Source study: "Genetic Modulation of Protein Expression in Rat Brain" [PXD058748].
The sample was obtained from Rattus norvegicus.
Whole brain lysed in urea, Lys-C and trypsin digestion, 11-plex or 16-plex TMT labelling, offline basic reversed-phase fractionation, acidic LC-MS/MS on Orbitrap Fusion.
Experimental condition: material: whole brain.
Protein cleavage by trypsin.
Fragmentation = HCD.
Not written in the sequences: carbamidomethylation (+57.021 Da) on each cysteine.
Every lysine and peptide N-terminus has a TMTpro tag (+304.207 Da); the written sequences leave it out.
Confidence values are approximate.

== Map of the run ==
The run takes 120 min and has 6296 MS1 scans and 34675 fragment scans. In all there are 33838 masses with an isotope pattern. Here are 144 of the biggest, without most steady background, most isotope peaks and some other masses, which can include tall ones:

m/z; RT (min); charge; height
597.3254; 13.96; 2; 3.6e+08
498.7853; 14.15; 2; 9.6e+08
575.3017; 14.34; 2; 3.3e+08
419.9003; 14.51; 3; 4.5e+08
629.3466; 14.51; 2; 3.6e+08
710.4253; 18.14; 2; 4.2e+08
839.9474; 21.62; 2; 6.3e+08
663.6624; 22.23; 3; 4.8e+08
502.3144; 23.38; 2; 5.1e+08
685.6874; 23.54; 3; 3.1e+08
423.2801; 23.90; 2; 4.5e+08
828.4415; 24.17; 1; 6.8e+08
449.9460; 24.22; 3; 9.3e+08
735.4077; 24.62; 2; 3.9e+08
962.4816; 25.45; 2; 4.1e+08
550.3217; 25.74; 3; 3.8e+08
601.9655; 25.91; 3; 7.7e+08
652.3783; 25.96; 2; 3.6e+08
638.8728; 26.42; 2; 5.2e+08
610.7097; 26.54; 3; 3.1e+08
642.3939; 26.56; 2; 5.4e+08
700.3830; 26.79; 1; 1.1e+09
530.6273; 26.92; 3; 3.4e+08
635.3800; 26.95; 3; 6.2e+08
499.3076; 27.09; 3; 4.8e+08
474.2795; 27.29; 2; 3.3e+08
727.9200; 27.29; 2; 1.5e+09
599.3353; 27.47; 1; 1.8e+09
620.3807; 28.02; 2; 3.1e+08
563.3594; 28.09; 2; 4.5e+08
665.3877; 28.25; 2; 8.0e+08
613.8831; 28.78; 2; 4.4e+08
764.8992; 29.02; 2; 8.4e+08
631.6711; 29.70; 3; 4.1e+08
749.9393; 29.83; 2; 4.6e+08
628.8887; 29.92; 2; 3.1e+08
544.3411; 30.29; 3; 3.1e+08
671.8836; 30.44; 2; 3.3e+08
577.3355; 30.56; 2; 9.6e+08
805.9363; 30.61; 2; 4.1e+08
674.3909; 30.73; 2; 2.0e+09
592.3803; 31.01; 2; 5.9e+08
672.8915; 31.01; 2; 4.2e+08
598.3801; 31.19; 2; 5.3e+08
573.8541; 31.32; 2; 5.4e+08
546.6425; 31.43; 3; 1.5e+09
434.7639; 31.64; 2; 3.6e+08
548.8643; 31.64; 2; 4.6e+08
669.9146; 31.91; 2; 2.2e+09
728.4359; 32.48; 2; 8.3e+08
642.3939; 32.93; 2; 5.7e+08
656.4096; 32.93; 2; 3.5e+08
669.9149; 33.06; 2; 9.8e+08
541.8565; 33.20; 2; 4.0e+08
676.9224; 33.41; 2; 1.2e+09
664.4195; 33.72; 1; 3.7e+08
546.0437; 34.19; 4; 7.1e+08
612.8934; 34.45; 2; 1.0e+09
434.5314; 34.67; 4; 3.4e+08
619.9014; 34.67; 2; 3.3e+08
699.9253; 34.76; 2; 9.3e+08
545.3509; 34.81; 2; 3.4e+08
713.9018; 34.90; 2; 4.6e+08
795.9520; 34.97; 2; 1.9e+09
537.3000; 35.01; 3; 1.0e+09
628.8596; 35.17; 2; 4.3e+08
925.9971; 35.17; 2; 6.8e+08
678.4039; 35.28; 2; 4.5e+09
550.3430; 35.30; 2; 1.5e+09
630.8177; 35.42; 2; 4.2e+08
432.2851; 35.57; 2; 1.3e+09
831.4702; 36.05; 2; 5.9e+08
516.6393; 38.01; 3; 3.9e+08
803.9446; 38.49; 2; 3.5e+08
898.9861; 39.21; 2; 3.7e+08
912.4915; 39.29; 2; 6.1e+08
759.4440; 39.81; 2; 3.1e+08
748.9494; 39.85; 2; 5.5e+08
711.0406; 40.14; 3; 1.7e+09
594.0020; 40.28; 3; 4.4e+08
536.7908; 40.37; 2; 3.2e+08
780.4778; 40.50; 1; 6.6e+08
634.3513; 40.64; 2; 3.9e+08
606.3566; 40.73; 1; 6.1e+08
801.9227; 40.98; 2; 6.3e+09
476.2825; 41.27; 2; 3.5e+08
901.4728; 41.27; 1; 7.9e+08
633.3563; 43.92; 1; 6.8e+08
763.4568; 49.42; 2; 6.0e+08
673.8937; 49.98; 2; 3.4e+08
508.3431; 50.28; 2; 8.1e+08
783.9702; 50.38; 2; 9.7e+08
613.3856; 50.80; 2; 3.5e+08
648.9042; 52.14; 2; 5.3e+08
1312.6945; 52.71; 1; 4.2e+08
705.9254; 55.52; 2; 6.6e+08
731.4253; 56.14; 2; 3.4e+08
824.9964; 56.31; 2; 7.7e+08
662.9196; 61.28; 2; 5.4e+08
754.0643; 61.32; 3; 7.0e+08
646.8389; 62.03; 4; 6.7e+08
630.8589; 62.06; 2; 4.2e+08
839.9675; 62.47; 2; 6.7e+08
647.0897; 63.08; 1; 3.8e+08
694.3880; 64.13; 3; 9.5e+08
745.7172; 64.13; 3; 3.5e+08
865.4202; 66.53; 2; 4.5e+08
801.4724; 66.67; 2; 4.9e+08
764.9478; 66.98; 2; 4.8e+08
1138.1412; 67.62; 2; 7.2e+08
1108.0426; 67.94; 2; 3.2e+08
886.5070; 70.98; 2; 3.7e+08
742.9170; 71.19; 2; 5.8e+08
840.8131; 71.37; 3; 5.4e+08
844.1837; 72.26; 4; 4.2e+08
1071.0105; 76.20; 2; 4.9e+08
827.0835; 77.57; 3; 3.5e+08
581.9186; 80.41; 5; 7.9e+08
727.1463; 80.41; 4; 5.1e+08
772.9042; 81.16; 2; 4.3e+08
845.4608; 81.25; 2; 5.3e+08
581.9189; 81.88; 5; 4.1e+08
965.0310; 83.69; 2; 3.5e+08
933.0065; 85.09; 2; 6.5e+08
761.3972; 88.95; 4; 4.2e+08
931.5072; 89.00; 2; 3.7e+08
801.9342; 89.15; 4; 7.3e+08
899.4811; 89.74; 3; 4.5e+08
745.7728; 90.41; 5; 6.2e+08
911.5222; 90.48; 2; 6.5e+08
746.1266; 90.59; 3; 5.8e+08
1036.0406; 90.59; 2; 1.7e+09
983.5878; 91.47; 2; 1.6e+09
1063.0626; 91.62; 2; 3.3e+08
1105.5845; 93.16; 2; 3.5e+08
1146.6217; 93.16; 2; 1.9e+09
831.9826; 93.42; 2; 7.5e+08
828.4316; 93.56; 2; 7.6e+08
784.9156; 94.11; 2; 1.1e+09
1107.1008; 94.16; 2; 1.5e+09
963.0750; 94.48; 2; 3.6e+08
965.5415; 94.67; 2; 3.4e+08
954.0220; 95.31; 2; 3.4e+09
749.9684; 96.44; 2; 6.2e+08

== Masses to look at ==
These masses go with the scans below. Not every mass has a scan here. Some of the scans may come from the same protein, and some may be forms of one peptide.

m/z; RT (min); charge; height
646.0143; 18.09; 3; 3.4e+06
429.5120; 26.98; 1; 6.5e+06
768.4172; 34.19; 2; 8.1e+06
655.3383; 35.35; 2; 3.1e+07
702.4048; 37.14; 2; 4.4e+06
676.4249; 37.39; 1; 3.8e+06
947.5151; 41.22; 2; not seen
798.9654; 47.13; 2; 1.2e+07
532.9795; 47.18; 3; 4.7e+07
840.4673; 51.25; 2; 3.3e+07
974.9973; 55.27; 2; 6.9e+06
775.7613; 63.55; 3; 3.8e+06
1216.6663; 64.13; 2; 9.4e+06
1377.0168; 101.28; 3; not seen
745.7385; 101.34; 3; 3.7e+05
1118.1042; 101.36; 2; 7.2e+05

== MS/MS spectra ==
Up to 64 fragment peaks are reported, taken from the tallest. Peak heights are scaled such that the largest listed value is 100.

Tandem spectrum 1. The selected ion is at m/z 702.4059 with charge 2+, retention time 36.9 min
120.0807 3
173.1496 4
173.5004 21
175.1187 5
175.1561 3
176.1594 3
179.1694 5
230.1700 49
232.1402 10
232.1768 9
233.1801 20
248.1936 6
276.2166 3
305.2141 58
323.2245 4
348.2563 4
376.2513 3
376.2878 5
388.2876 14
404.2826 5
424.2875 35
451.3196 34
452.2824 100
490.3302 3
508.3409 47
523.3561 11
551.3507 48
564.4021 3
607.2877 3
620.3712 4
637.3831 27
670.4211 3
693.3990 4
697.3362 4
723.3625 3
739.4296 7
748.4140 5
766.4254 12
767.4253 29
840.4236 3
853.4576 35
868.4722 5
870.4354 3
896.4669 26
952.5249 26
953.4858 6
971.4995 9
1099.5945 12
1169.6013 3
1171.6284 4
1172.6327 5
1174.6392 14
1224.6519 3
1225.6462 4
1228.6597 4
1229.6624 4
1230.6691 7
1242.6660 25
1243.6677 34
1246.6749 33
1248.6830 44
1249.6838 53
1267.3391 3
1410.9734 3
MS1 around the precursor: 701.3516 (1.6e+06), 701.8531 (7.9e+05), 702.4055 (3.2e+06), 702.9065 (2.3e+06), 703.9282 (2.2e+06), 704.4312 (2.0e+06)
Assignments: 451.32 = y1 | 508.34 = y2 | 637.38 = y3 | 853.46 = y5 | 404.28 = b1 | 551.35 = b2 | 767.43 = b4 | 896.47 = b5 | 953.49 = b6 | 490.33 = y2-H2O | 376.29 = a1 | 523.36 = a2 | 739.43 = a4 | 868.47 = a5 | 693.40 = p-H2O²⁺ | 120.08 = immonium F | 305.21 = whole tag
Ranked matches:
1) VFDTEGK [90%]

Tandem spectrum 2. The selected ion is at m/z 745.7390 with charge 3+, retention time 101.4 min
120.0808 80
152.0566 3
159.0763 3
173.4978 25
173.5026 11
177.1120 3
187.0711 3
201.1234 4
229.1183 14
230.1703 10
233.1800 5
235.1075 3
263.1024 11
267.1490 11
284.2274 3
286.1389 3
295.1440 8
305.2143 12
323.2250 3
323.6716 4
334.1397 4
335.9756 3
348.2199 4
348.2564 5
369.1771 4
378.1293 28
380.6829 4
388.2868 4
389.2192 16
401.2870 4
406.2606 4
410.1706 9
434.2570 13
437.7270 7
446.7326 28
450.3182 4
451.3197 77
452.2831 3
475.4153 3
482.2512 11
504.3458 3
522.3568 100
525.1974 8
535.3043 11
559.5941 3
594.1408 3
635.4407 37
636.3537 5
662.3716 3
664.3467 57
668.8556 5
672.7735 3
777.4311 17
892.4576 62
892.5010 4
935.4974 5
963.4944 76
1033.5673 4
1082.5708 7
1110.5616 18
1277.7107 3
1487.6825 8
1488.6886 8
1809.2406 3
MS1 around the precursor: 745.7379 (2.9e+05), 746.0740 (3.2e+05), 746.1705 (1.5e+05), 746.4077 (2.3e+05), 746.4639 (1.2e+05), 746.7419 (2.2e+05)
Assignments: 451.32 = y1 | 522.36 = y2 | 635.44 = y3 | 434.26 = b1 | 535.30 = b2 | 664.35 = b3 | 777.43 = b4 | 892.46 = b5 | 963.49 = b6 | 1110.56 = b7 | 1487.68 = b10 | 504.35 = y2-H2O | 406.26 = a1 | 636.35 = a3 | 935.50 = a6 | 1082.57 = a7 | 159.08 = int. DA-CO | 187.07 = int. DA | 201.12 = int. LD-CO | 229.12 = int. LD | 235.11 = int. FD-CO | 263.10 = int. FD | 267.15 = int. FF-CO | 295.14 = int. FF | 334.14 = int. DAF | 378.13 = int. FDD | 410.17 = int. FFD | 525.20 = int. FFDD | 120.08 = immonium F | 305.21 = whole tag | 1488.69 = b10 M+1
Ranked matches:
1) ETELDAFFDDLLAK [99%]

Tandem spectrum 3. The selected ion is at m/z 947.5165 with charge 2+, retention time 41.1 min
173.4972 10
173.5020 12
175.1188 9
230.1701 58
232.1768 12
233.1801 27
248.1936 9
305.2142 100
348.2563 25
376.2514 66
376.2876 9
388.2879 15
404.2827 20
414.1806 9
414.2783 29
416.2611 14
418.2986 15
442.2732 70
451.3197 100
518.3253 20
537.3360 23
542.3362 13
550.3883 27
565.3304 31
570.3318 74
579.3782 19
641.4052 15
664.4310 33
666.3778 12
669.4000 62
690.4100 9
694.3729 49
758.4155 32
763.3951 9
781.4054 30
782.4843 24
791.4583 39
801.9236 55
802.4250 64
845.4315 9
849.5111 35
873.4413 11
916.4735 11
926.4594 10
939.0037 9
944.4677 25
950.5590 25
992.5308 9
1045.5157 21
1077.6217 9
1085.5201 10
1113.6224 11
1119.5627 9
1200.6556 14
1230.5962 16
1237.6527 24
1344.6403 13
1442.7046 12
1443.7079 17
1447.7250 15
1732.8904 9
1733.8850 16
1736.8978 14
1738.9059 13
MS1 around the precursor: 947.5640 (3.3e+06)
Assignments: 451.32 = y1 | 550.39 = y2 | 664.43 = y3 | 849.51 = y5 | 950.56 = y6 | 1113.62 = y7 | 1200.66 = y8 | 565.33 = b2 | 694.37 = b3 | 781.41 = b4 | 944.47 = b5 | 1045.52 = b6 | 1230.60 = b8 | 1344.64 = b9 | 1443.71 = b10 | 763.40 = b4-H2O | 926.46 = b5-H2O | 537.34 = a2 | 666.38 = a3 | 916.47 = a5 | 939.00 = p-NH3²⁺ | 305.21 = whole tag
Ranked matches:
1) PYESYTGQNVK [90%]
2) APGCVLSNPDQK [5%]
More than one peptide fits the precursor and some of the fragments.

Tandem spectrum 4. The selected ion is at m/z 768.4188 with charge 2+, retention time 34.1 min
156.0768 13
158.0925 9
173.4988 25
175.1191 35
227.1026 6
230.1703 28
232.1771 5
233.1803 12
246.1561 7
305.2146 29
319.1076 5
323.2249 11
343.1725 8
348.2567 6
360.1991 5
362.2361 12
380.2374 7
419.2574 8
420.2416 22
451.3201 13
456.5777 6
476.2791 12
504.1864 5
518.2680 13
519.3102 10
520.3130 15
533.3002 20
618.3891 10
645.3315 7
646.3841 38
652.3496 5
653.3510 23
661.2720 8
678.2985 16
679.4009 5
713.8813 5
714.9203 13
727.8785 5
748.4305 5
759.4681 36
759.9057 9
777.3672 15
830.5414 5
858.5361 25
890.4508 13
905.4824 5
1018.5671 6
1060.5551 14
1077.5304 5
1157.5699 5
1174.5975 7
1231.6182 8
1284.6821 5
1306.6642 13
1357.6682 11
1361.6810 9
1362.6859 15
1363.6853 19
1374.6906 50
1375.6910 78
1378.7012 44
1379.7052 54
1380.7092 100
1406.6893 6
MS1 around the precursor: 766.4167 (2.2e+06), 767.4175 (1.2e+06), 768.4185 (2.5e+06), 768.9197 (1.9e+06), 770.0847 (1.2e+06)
Assignments: 175.12 = y1 | 246.16 = y2 | 360.20 = y3 | 518.27 = y5 | 678.30 = y6 | 777.37 = y7 | 890.45 = y8 | 1060.56 = y10 | 1174.60 = y11 | 362.24 = b1 | 476.28 = b2 | 533.30 = b3 | 646.38 = b4 | 759.47 = b5 | 858.54 = b6 | 1018.57 = b7 | 158.09 = y1-NH3 | 343.17 = y3-NH3 | 661.27 = y6-NH3 | 1157.57 = y11-NH3 | 618.39 = a4 | 830.54 = a6 | 759.91 = p-NH3²⁺ | 319.11 = int. CGT | 305.21 = whole tag
Ranked matches:
1) GNGLLVCGTNAR [99%]

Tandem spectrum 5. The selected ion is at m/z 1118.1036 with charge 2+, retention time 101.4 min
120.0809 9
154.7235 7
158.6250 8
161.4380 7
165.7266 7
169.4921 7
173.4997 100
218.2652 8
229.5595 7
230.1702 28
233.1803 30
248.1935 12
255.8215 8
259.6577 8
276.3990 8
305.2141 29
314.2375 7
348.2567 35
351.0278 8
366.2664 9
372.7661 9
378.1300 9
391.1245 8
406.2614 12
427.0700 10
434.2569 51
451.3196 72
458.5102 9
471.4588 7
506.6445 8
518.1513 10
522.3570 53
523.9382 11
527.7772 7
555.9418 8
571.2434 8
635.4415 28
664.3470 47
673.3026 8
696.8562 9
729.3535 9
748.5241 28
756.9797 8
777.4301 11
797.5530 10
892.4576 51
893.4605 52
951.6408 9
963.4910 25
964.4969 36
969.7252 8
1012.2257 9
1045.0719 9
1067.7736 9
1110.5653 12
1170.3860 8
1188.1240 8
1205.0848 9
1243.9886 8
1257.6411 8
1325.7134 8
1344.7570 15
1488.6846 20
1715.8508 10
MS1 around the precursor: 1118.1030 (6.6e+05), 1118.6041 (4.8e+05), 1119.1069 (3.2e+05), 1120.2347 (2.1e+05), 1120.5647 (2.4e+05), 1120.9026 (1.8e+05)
Same neutral mass as scan 2, at another charge and at about the same time. Recurring here: that scan's b3, b4, b5, b6, b7, y1, y2 and y3.
Assignments: 451.32 = y1 | 522.36 = y2 | 635.44 = y3 | 748.52 = y4 | 434.26 = b1 | 664.35 = b3 | 777.43 = b4 | 892.46 = b5 | 963.49 = b6 | 1110.57 = b7 | 1257.64 = b8 | 406.26 = a1 | 378.13 = int. FDD | 120.08 = immonium F | 305.21 = whole tag | 893.46 = b5 M+1
Ranked matches:
1) ETELDAFFDDLLAK [99%]

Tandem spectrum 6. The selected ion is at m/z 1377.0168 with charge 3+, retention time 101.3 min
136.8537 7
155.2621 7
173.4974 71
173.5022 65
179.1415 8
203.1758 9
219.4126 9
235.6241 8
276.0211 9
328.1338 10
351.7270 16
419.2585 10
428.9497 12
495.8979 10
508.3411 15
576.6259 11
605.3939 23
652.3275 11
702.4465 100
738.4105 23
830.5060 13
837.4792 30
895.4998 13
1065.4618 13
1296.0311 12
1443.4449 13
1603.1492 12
Assignments: 508.34 = y2 | 605.39 = y3 | 702.45 = y4 | 351.73 = y4²⁺ | 830.51 = y6 | 419.26 = b1 | 738.41 = b4 | 837.48 = b5
Ranked matches:
1) NYGVVGPDDLYDVYCYAEDLNGELFLGAPPGK [60%]
2) something unlisted [40%]

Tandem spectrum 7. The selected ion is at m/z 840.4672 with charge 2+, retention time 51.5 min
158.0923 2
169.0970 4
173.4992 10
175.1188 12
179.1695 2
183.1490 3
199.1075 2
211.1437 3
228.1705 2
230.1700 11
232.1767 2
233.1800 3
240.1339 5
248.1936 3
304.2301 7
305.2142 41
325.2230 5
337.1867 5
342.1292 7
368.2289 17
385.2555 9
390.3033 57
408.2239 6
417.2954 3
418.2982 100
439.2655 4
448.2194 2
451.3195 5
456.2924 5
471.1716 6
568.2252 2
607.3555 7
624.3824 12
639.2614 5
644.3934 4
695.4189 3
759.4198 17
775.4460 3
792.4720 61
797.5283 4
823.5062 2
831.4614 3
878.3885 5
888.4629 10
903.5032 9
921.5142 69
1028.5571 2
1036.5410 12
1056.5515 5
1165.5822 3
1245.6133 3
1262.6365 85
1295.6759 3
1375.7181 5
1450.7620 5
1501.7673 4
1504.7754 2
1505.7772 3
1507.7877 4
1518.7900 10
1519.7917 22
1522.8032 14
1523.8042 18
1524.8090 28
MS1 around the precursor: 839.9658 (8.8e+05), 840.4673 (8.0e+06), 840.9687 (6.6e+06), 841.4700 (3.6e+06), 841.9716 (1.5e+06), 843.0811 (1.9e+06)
Assignments: 175.12 = y1 | 385.26 = y3 | 456.29 = y4 | 624.38 = y6 | 695.42 = y7 | 792.47 = y8 | 921.51 = y9 | 1036.54 = y10 | 1165.58 = y11 | 1262.64 = y12 | 418.30 = b1 | 644.39 = b3 | 759.42 = b4 | 888.46 = b5 | 1056.55 = b7 | 1295.68 = b10 | 158.09 = y1-NH3 | 368.23 = y3-NH3 | 439.27 = y4-NH3 | 607.36 = y6-NH3 | 775.45 = y8-NH3 | 903.50 = y9-H2O | 1245.61 = y12-NH3 | 390.30 = a1 | 1028.56 = a7 | 831.46 = p-H2O²⁺ | 169.10 = int. PA | 183.15 = int. PL-CO | 211.14 = int. PL | 240.13 = int. APA | 337.19 = int. PAPA | 342.13 = int. PED | 408.22 = int. PAPAA | 471.17 = int. PEDE | 568.23 = int. PEDEP | 639.26 = int. PEDEPA | 305.21 = whole tag
Ranked matches:
1) LPEDEPAPAAPLR [99%]

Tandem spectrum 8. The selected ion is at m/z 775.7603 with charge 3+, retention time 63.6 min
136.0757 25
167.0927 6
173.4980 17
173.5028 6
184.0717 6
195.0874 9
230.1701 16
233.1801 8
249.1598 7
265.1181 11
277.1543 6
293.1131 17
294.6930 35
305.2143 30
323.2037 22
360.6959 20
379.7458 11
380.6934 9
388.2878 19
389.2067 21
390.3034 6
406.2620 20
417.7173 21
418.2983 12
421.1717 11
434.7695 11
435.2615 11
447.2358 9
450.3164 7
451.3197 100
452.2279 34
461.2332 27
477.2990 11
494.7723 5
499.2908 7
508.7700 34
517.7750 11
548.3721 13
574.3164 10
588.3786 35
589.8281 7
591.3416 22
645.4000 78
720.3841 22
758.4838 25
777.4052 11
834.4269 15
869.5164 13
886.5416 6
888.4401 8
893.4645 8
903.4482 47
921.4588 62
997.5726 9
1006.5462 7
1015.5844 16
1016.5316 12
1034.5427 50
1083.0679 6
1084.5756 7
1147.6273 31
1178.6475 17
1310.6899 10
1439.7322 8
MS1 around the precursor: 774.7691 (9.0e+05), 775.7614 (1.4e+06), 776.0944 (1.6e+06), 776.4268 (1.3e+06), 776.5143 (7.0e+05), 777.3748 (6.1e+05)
Assignments: 451.32 = y1 | 588.38 = y2 | 294.69 = y2²⁺ | 645.40 = y3 | 323.20 = y3²⁺ | 758.48 = y4 | 379.75 = y4²⁺ | 886.54 = y5 | 1015.58 = y6 | 1178.65 = y7 | 589.83 = y7²⁺ | 406.26 = b1 | 477.30 = b2 | 591.34 = b3 | 720.38 = b4 | 777.41 = b5 | 834.43 = b6 | 921.46 = b7 | 1034.54 = b8 | 1147.63 = b9 | 1310.69 = b10 | 1439.73 = b11 | 869.52 = y5-NH3 | 435.26 = y5-NH3²⁺ | 997.57 = y6-H2O | 499.29 = y6-H2O²⁺ | 574.32 = b3-NH3 | 903.45 = b7-H2O | 1016.53 = b8-H2O | 893.46 = a7 | 1006.55 = a8 | 167.09 = int. GH-CO | 195.09 = int. GH | 249.16 = int. LY-CO | 265.12 = int. YE-CO | 277.15 = int. LY | 293.11 = int. YE | 421.17 = int. YEQ | 136.08 = immonium Y | 305.21 = whole tag
Ranked matches:
1) TANEGGSLLYEQLGHK [99%]

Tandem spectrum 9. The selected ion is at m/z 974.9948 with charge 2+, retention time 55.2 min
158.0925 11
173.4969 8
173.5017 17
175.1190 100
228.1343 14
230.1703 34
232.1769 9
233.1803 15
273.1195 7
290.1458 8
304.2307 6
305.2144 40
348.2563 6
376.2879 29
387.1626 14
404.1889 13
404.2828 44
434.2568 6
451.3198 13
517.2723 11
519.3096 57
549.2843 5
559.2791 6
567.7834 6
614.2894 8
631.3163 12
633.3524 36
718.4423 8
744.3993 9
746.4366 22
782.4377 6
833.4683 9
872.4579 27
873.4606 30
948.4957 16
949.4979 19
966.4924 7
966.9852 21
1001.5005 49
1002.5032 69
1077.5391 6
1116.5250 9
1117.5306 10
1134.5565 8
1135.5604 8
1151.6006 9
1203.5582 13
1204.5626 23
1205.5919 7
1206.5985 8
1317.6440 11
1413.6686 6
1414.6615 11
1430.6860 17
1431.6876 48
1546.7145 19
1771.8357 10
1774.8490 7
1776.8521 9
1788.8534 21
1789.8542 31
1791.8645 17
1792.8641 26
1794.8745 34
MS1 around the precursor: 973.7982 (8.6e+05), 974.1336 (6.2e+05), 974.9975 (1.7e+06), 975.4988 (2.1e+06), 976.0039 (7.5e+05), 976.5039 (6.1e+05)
Assignments: 175.12 = y1 | 290.15 = y2 | 404.19 = y3 | 517.27 = y4 | 631.32 = y5 | 744.40 = y6 | 872.46 = y8 | 1001.50 = y9 | 1116.53 = y10 | 1203.56 = y11 | 1430.69 = y13 | 404.28 = b1 | 519.31 = b2 | 633.35 = b3 | 746.44 = b4 | 833.47 = b5 | 948.50 = b6 | 1077.54 = b7 | 1134.56 = b8 | 1205.59 = b9 | 158.09 = y1-NH3 | 273.12 = y2-NH3 | 387.16 = y3-NH3 | 614.29 = y5-NH3 | 1413.67 = y13-NH3 | 1117.53 = b8-NH3 | 376.29 = a1 | 718.44 = a4 | 966.49 = p-NH3²⁺ | 228.13 = int. NL | 305.21 = whole tag | 873.46 = y8 M+1 | 949.50 = b6 M+1 | 1135.56 = b8 M+1 | 1206.60 = b9 M+1 | 1414.66 = y13-NH3 M+1
Ranked matches:
1) VDNLSDEGALNINDR [99%]

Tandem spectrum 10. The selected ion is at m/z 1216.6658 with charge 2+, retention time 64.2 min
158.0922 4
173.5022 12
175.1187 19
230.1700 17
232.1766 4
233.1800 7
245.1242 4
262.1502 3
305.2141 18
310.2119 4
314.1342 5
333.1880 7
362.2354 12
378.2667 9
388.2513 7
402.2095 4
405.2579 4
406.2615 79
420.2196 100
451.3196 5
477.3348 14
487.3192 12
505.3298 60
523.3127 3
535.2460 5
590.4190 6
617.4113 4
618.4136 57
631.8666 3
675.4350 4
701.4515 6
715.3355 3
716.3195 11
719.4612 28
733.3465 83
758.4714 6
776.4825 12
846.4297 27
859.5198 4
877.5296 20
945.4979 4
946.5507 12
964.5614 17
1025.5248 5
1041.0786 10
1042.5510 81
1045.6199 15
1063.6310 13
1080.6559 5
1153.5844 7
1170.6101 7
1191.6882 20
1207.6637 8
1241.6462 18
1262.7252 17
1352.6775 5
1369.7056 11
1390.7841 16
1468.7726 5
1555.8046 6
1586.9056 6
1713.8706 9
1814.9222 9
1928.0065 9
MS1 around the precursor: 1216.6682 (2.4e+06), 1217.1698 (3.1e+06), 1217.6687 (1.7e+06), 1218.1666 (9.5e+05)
Assignments: 175.12 = y1 | 262.15 = y2 | 333.19 = y3 | 420.22 = y4 | 535.25 = y5 | 733.35 = y7 | 846.43 = y8 | 945.50 = y9 | 1042.55 = y10 | 1170.61 = y11 | 1241.65 = y12 | 1369.71 = y13 | 1468.77 = y14 | 1555.80 = y15 | 1713.87 = y17 | 1814.92 = y18 | 1928.01 = y19 | 406.26 = b1 | 505.33 = b2 | 618.41 = b3 | 719.46 = b4 | 776.48 = b5 | 877.53 = b6 | 964.56 = b7 | 1063.63 = b8 | 1191.69 = b9 | 1262.73 = b10 | 1390.78 = b11 | 1586.91 = b13 | 158.09 = y1-NH3 | 245.12 = y2-NH3 | 402.21 = y4-H2O | 715.34 = y7-H2O | 716.32 = y7-NH3 | 1025.52 = y10-NH3 | 1153.58 = y11-NH3 | 1352.68 = y13-NH3 | 487.32 = b2-H2O | 701.45 = b4-H2O | 758.47 = b5-H2O | 859.52 = b6-H2O | 946.55 = b7-H2O | 1045.62 = b8-H2O | 378.27 = a1 | 477.33 = a2 | 590.42 = a3 | 1207.66 = p-H2O²⁺ | 310.21 = int. PVL | 314.13 = int. PTD | 305.21 = whole tag
Ranked matches:
1) TVLTGTSVQAQPVLPTDSASR [99%]

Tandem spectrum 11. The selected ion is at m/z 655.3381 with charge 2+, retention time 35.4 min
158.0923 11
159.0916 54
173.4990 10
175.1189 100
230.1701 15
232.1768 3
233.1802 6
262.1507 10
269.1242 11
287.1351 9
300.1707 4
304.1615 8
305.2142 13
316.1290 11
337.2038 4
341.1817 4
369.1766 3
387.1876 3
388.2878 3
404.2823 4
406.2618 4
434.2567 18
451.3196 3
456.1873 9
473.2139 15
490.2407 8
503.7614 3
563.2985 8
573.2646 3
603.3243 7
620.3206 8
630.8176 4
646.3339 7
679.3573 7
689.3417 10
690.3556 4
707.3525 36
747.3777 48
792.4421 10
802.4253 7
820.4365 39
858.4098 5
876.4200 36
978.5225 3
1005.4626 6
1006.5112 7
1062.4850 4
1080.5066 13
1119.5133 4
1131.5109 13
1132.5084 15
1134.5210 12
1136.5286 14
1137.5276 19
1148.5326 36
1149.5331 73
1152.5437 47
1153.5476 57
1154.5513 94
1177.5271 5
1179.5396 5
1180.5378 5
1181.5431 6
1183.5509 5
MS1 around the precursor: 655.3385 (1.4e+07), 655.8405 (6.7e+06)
Assignments: 175.12 = y1 | 304.16 = y2 | 490.24 = y3 | 603.32 = y4 | 690.36 = y5 | 747.38 = y6 | 876.42 = y7 | 434.26 = b1 | 563.30 = b2 | 620.32 = b3 | 707.35 = b4 | 820.44 = b5 | 1006.51 = b6 | 158.09 = y1-NH3 | 287.14 = y2-NH3 | 473.21 = y3-NH3 | 858.41 = y7-H2O | 689.34 = b4-H2O | 802.43 = b5-H2O | 406.26 = a1 | 679.36 = a4 | 792.44 = a5 | 978.52 = a6 | 646.33 = p-H2O²⁺ | 300.17 = int. LW | 316.13 = int. WE | 387.19 = int. EGSL | 159.09 = immonium W | 305.21 = whole tag
Ranked matches:
1) EEGSLWER [99%]

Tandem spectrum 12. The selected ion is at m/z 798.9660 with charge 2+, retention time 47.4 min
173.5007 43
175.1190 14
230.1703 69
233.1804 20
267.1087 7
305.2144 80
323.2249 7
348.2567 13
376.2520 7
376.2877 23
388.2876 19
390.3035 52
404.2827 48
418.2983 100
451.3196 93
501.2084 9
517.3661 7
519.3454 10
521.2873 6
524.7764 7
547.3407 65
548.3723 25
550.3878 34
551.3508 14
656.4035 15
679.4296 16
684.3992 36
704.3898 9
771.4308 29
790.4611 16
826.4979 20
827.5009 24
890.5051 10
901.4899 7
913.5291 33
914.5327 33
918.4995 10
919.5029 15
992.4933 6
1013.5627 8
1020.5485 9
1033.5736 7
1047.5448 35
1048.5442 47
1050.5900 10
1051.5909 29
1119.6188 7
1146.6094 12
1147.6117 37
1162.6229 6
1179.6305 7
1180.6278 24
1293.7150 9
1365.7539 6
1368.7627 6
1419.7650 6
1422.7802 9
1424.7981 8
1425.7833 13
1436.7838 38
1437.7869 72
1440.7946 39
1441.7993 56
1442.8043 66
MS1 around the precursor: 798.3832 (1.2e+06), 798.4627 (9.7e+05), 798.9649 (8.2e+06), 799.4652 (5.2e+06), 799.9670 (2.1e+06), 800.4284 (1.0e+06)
Assignments: 451.32 = y1 | 550.39 = y2 | 679.43 = y3 | 826.50 = y4 | 913.53 = y5 | 1050.59 = y6 | 1179.63 = y7 | 418.30 = b1 | 547.34 = b2 | 684.40 = b3 | 771.43 = b4 | 918.50 = b5 | 1047.54 = b6 | 1146.61 = b7 | 390.30 = a1 | 519.35 = a2 | 656.40 = a3 | 890.51 = a5 | 501.21 = int. EHSF | 305.21 = whole tag | 914.53 = y5 M+1
Ranked matches:
1) IEHSFEVK [99%]

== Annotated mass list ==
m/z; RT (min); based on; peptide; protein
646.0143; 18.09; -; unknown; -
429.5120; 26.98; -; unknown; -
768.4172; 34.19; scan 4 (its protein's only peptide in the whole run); GNGLLVCGTNAR; Sema7a (rests on one peptide)
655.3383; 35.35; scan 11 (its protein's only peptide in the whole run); EEGSLWER; Slc6a7 (rests on one peptide)
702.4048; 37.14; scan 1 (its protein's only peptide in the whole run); VFDTEGK; Myl10 (rests on one peptide)
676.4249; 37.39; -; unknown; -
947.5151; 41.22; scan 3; PYESYTGQNVK; -
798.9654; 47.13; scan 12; IEHSFEVK; A1m
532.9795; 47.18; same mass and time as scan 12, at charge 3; IEHSFEVK; A1m
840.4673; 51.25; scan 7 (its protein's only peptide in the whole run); LPEDEPAPAAPLR; Ggt7 (rests on one peptide)
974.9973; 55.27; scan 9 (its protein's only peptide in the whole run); VDNLSDEGALNINDR; Sec24a (rests on one peptide)
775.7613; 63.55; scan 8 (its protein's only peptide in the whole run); TANEGGSLLYEQLGHK; Slc38a2 (rests on one peptide)
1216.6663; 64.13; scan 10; TVLTGTSVQAQPVLPTDSASR; Bcan
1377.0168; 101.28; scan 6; NYGVVGPDDLYDVYCYAEDLNGELFLGAPPGK (uncertain); Bcan, if the peptide is right
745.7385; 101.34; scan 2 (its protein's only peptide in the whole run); ETELDAFFDDLLAK; Scgn (rests on one peptide)
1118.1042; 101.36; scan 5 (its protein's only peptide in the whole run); ETELDAFFDDLLAK; Scgn (rests on one peptide)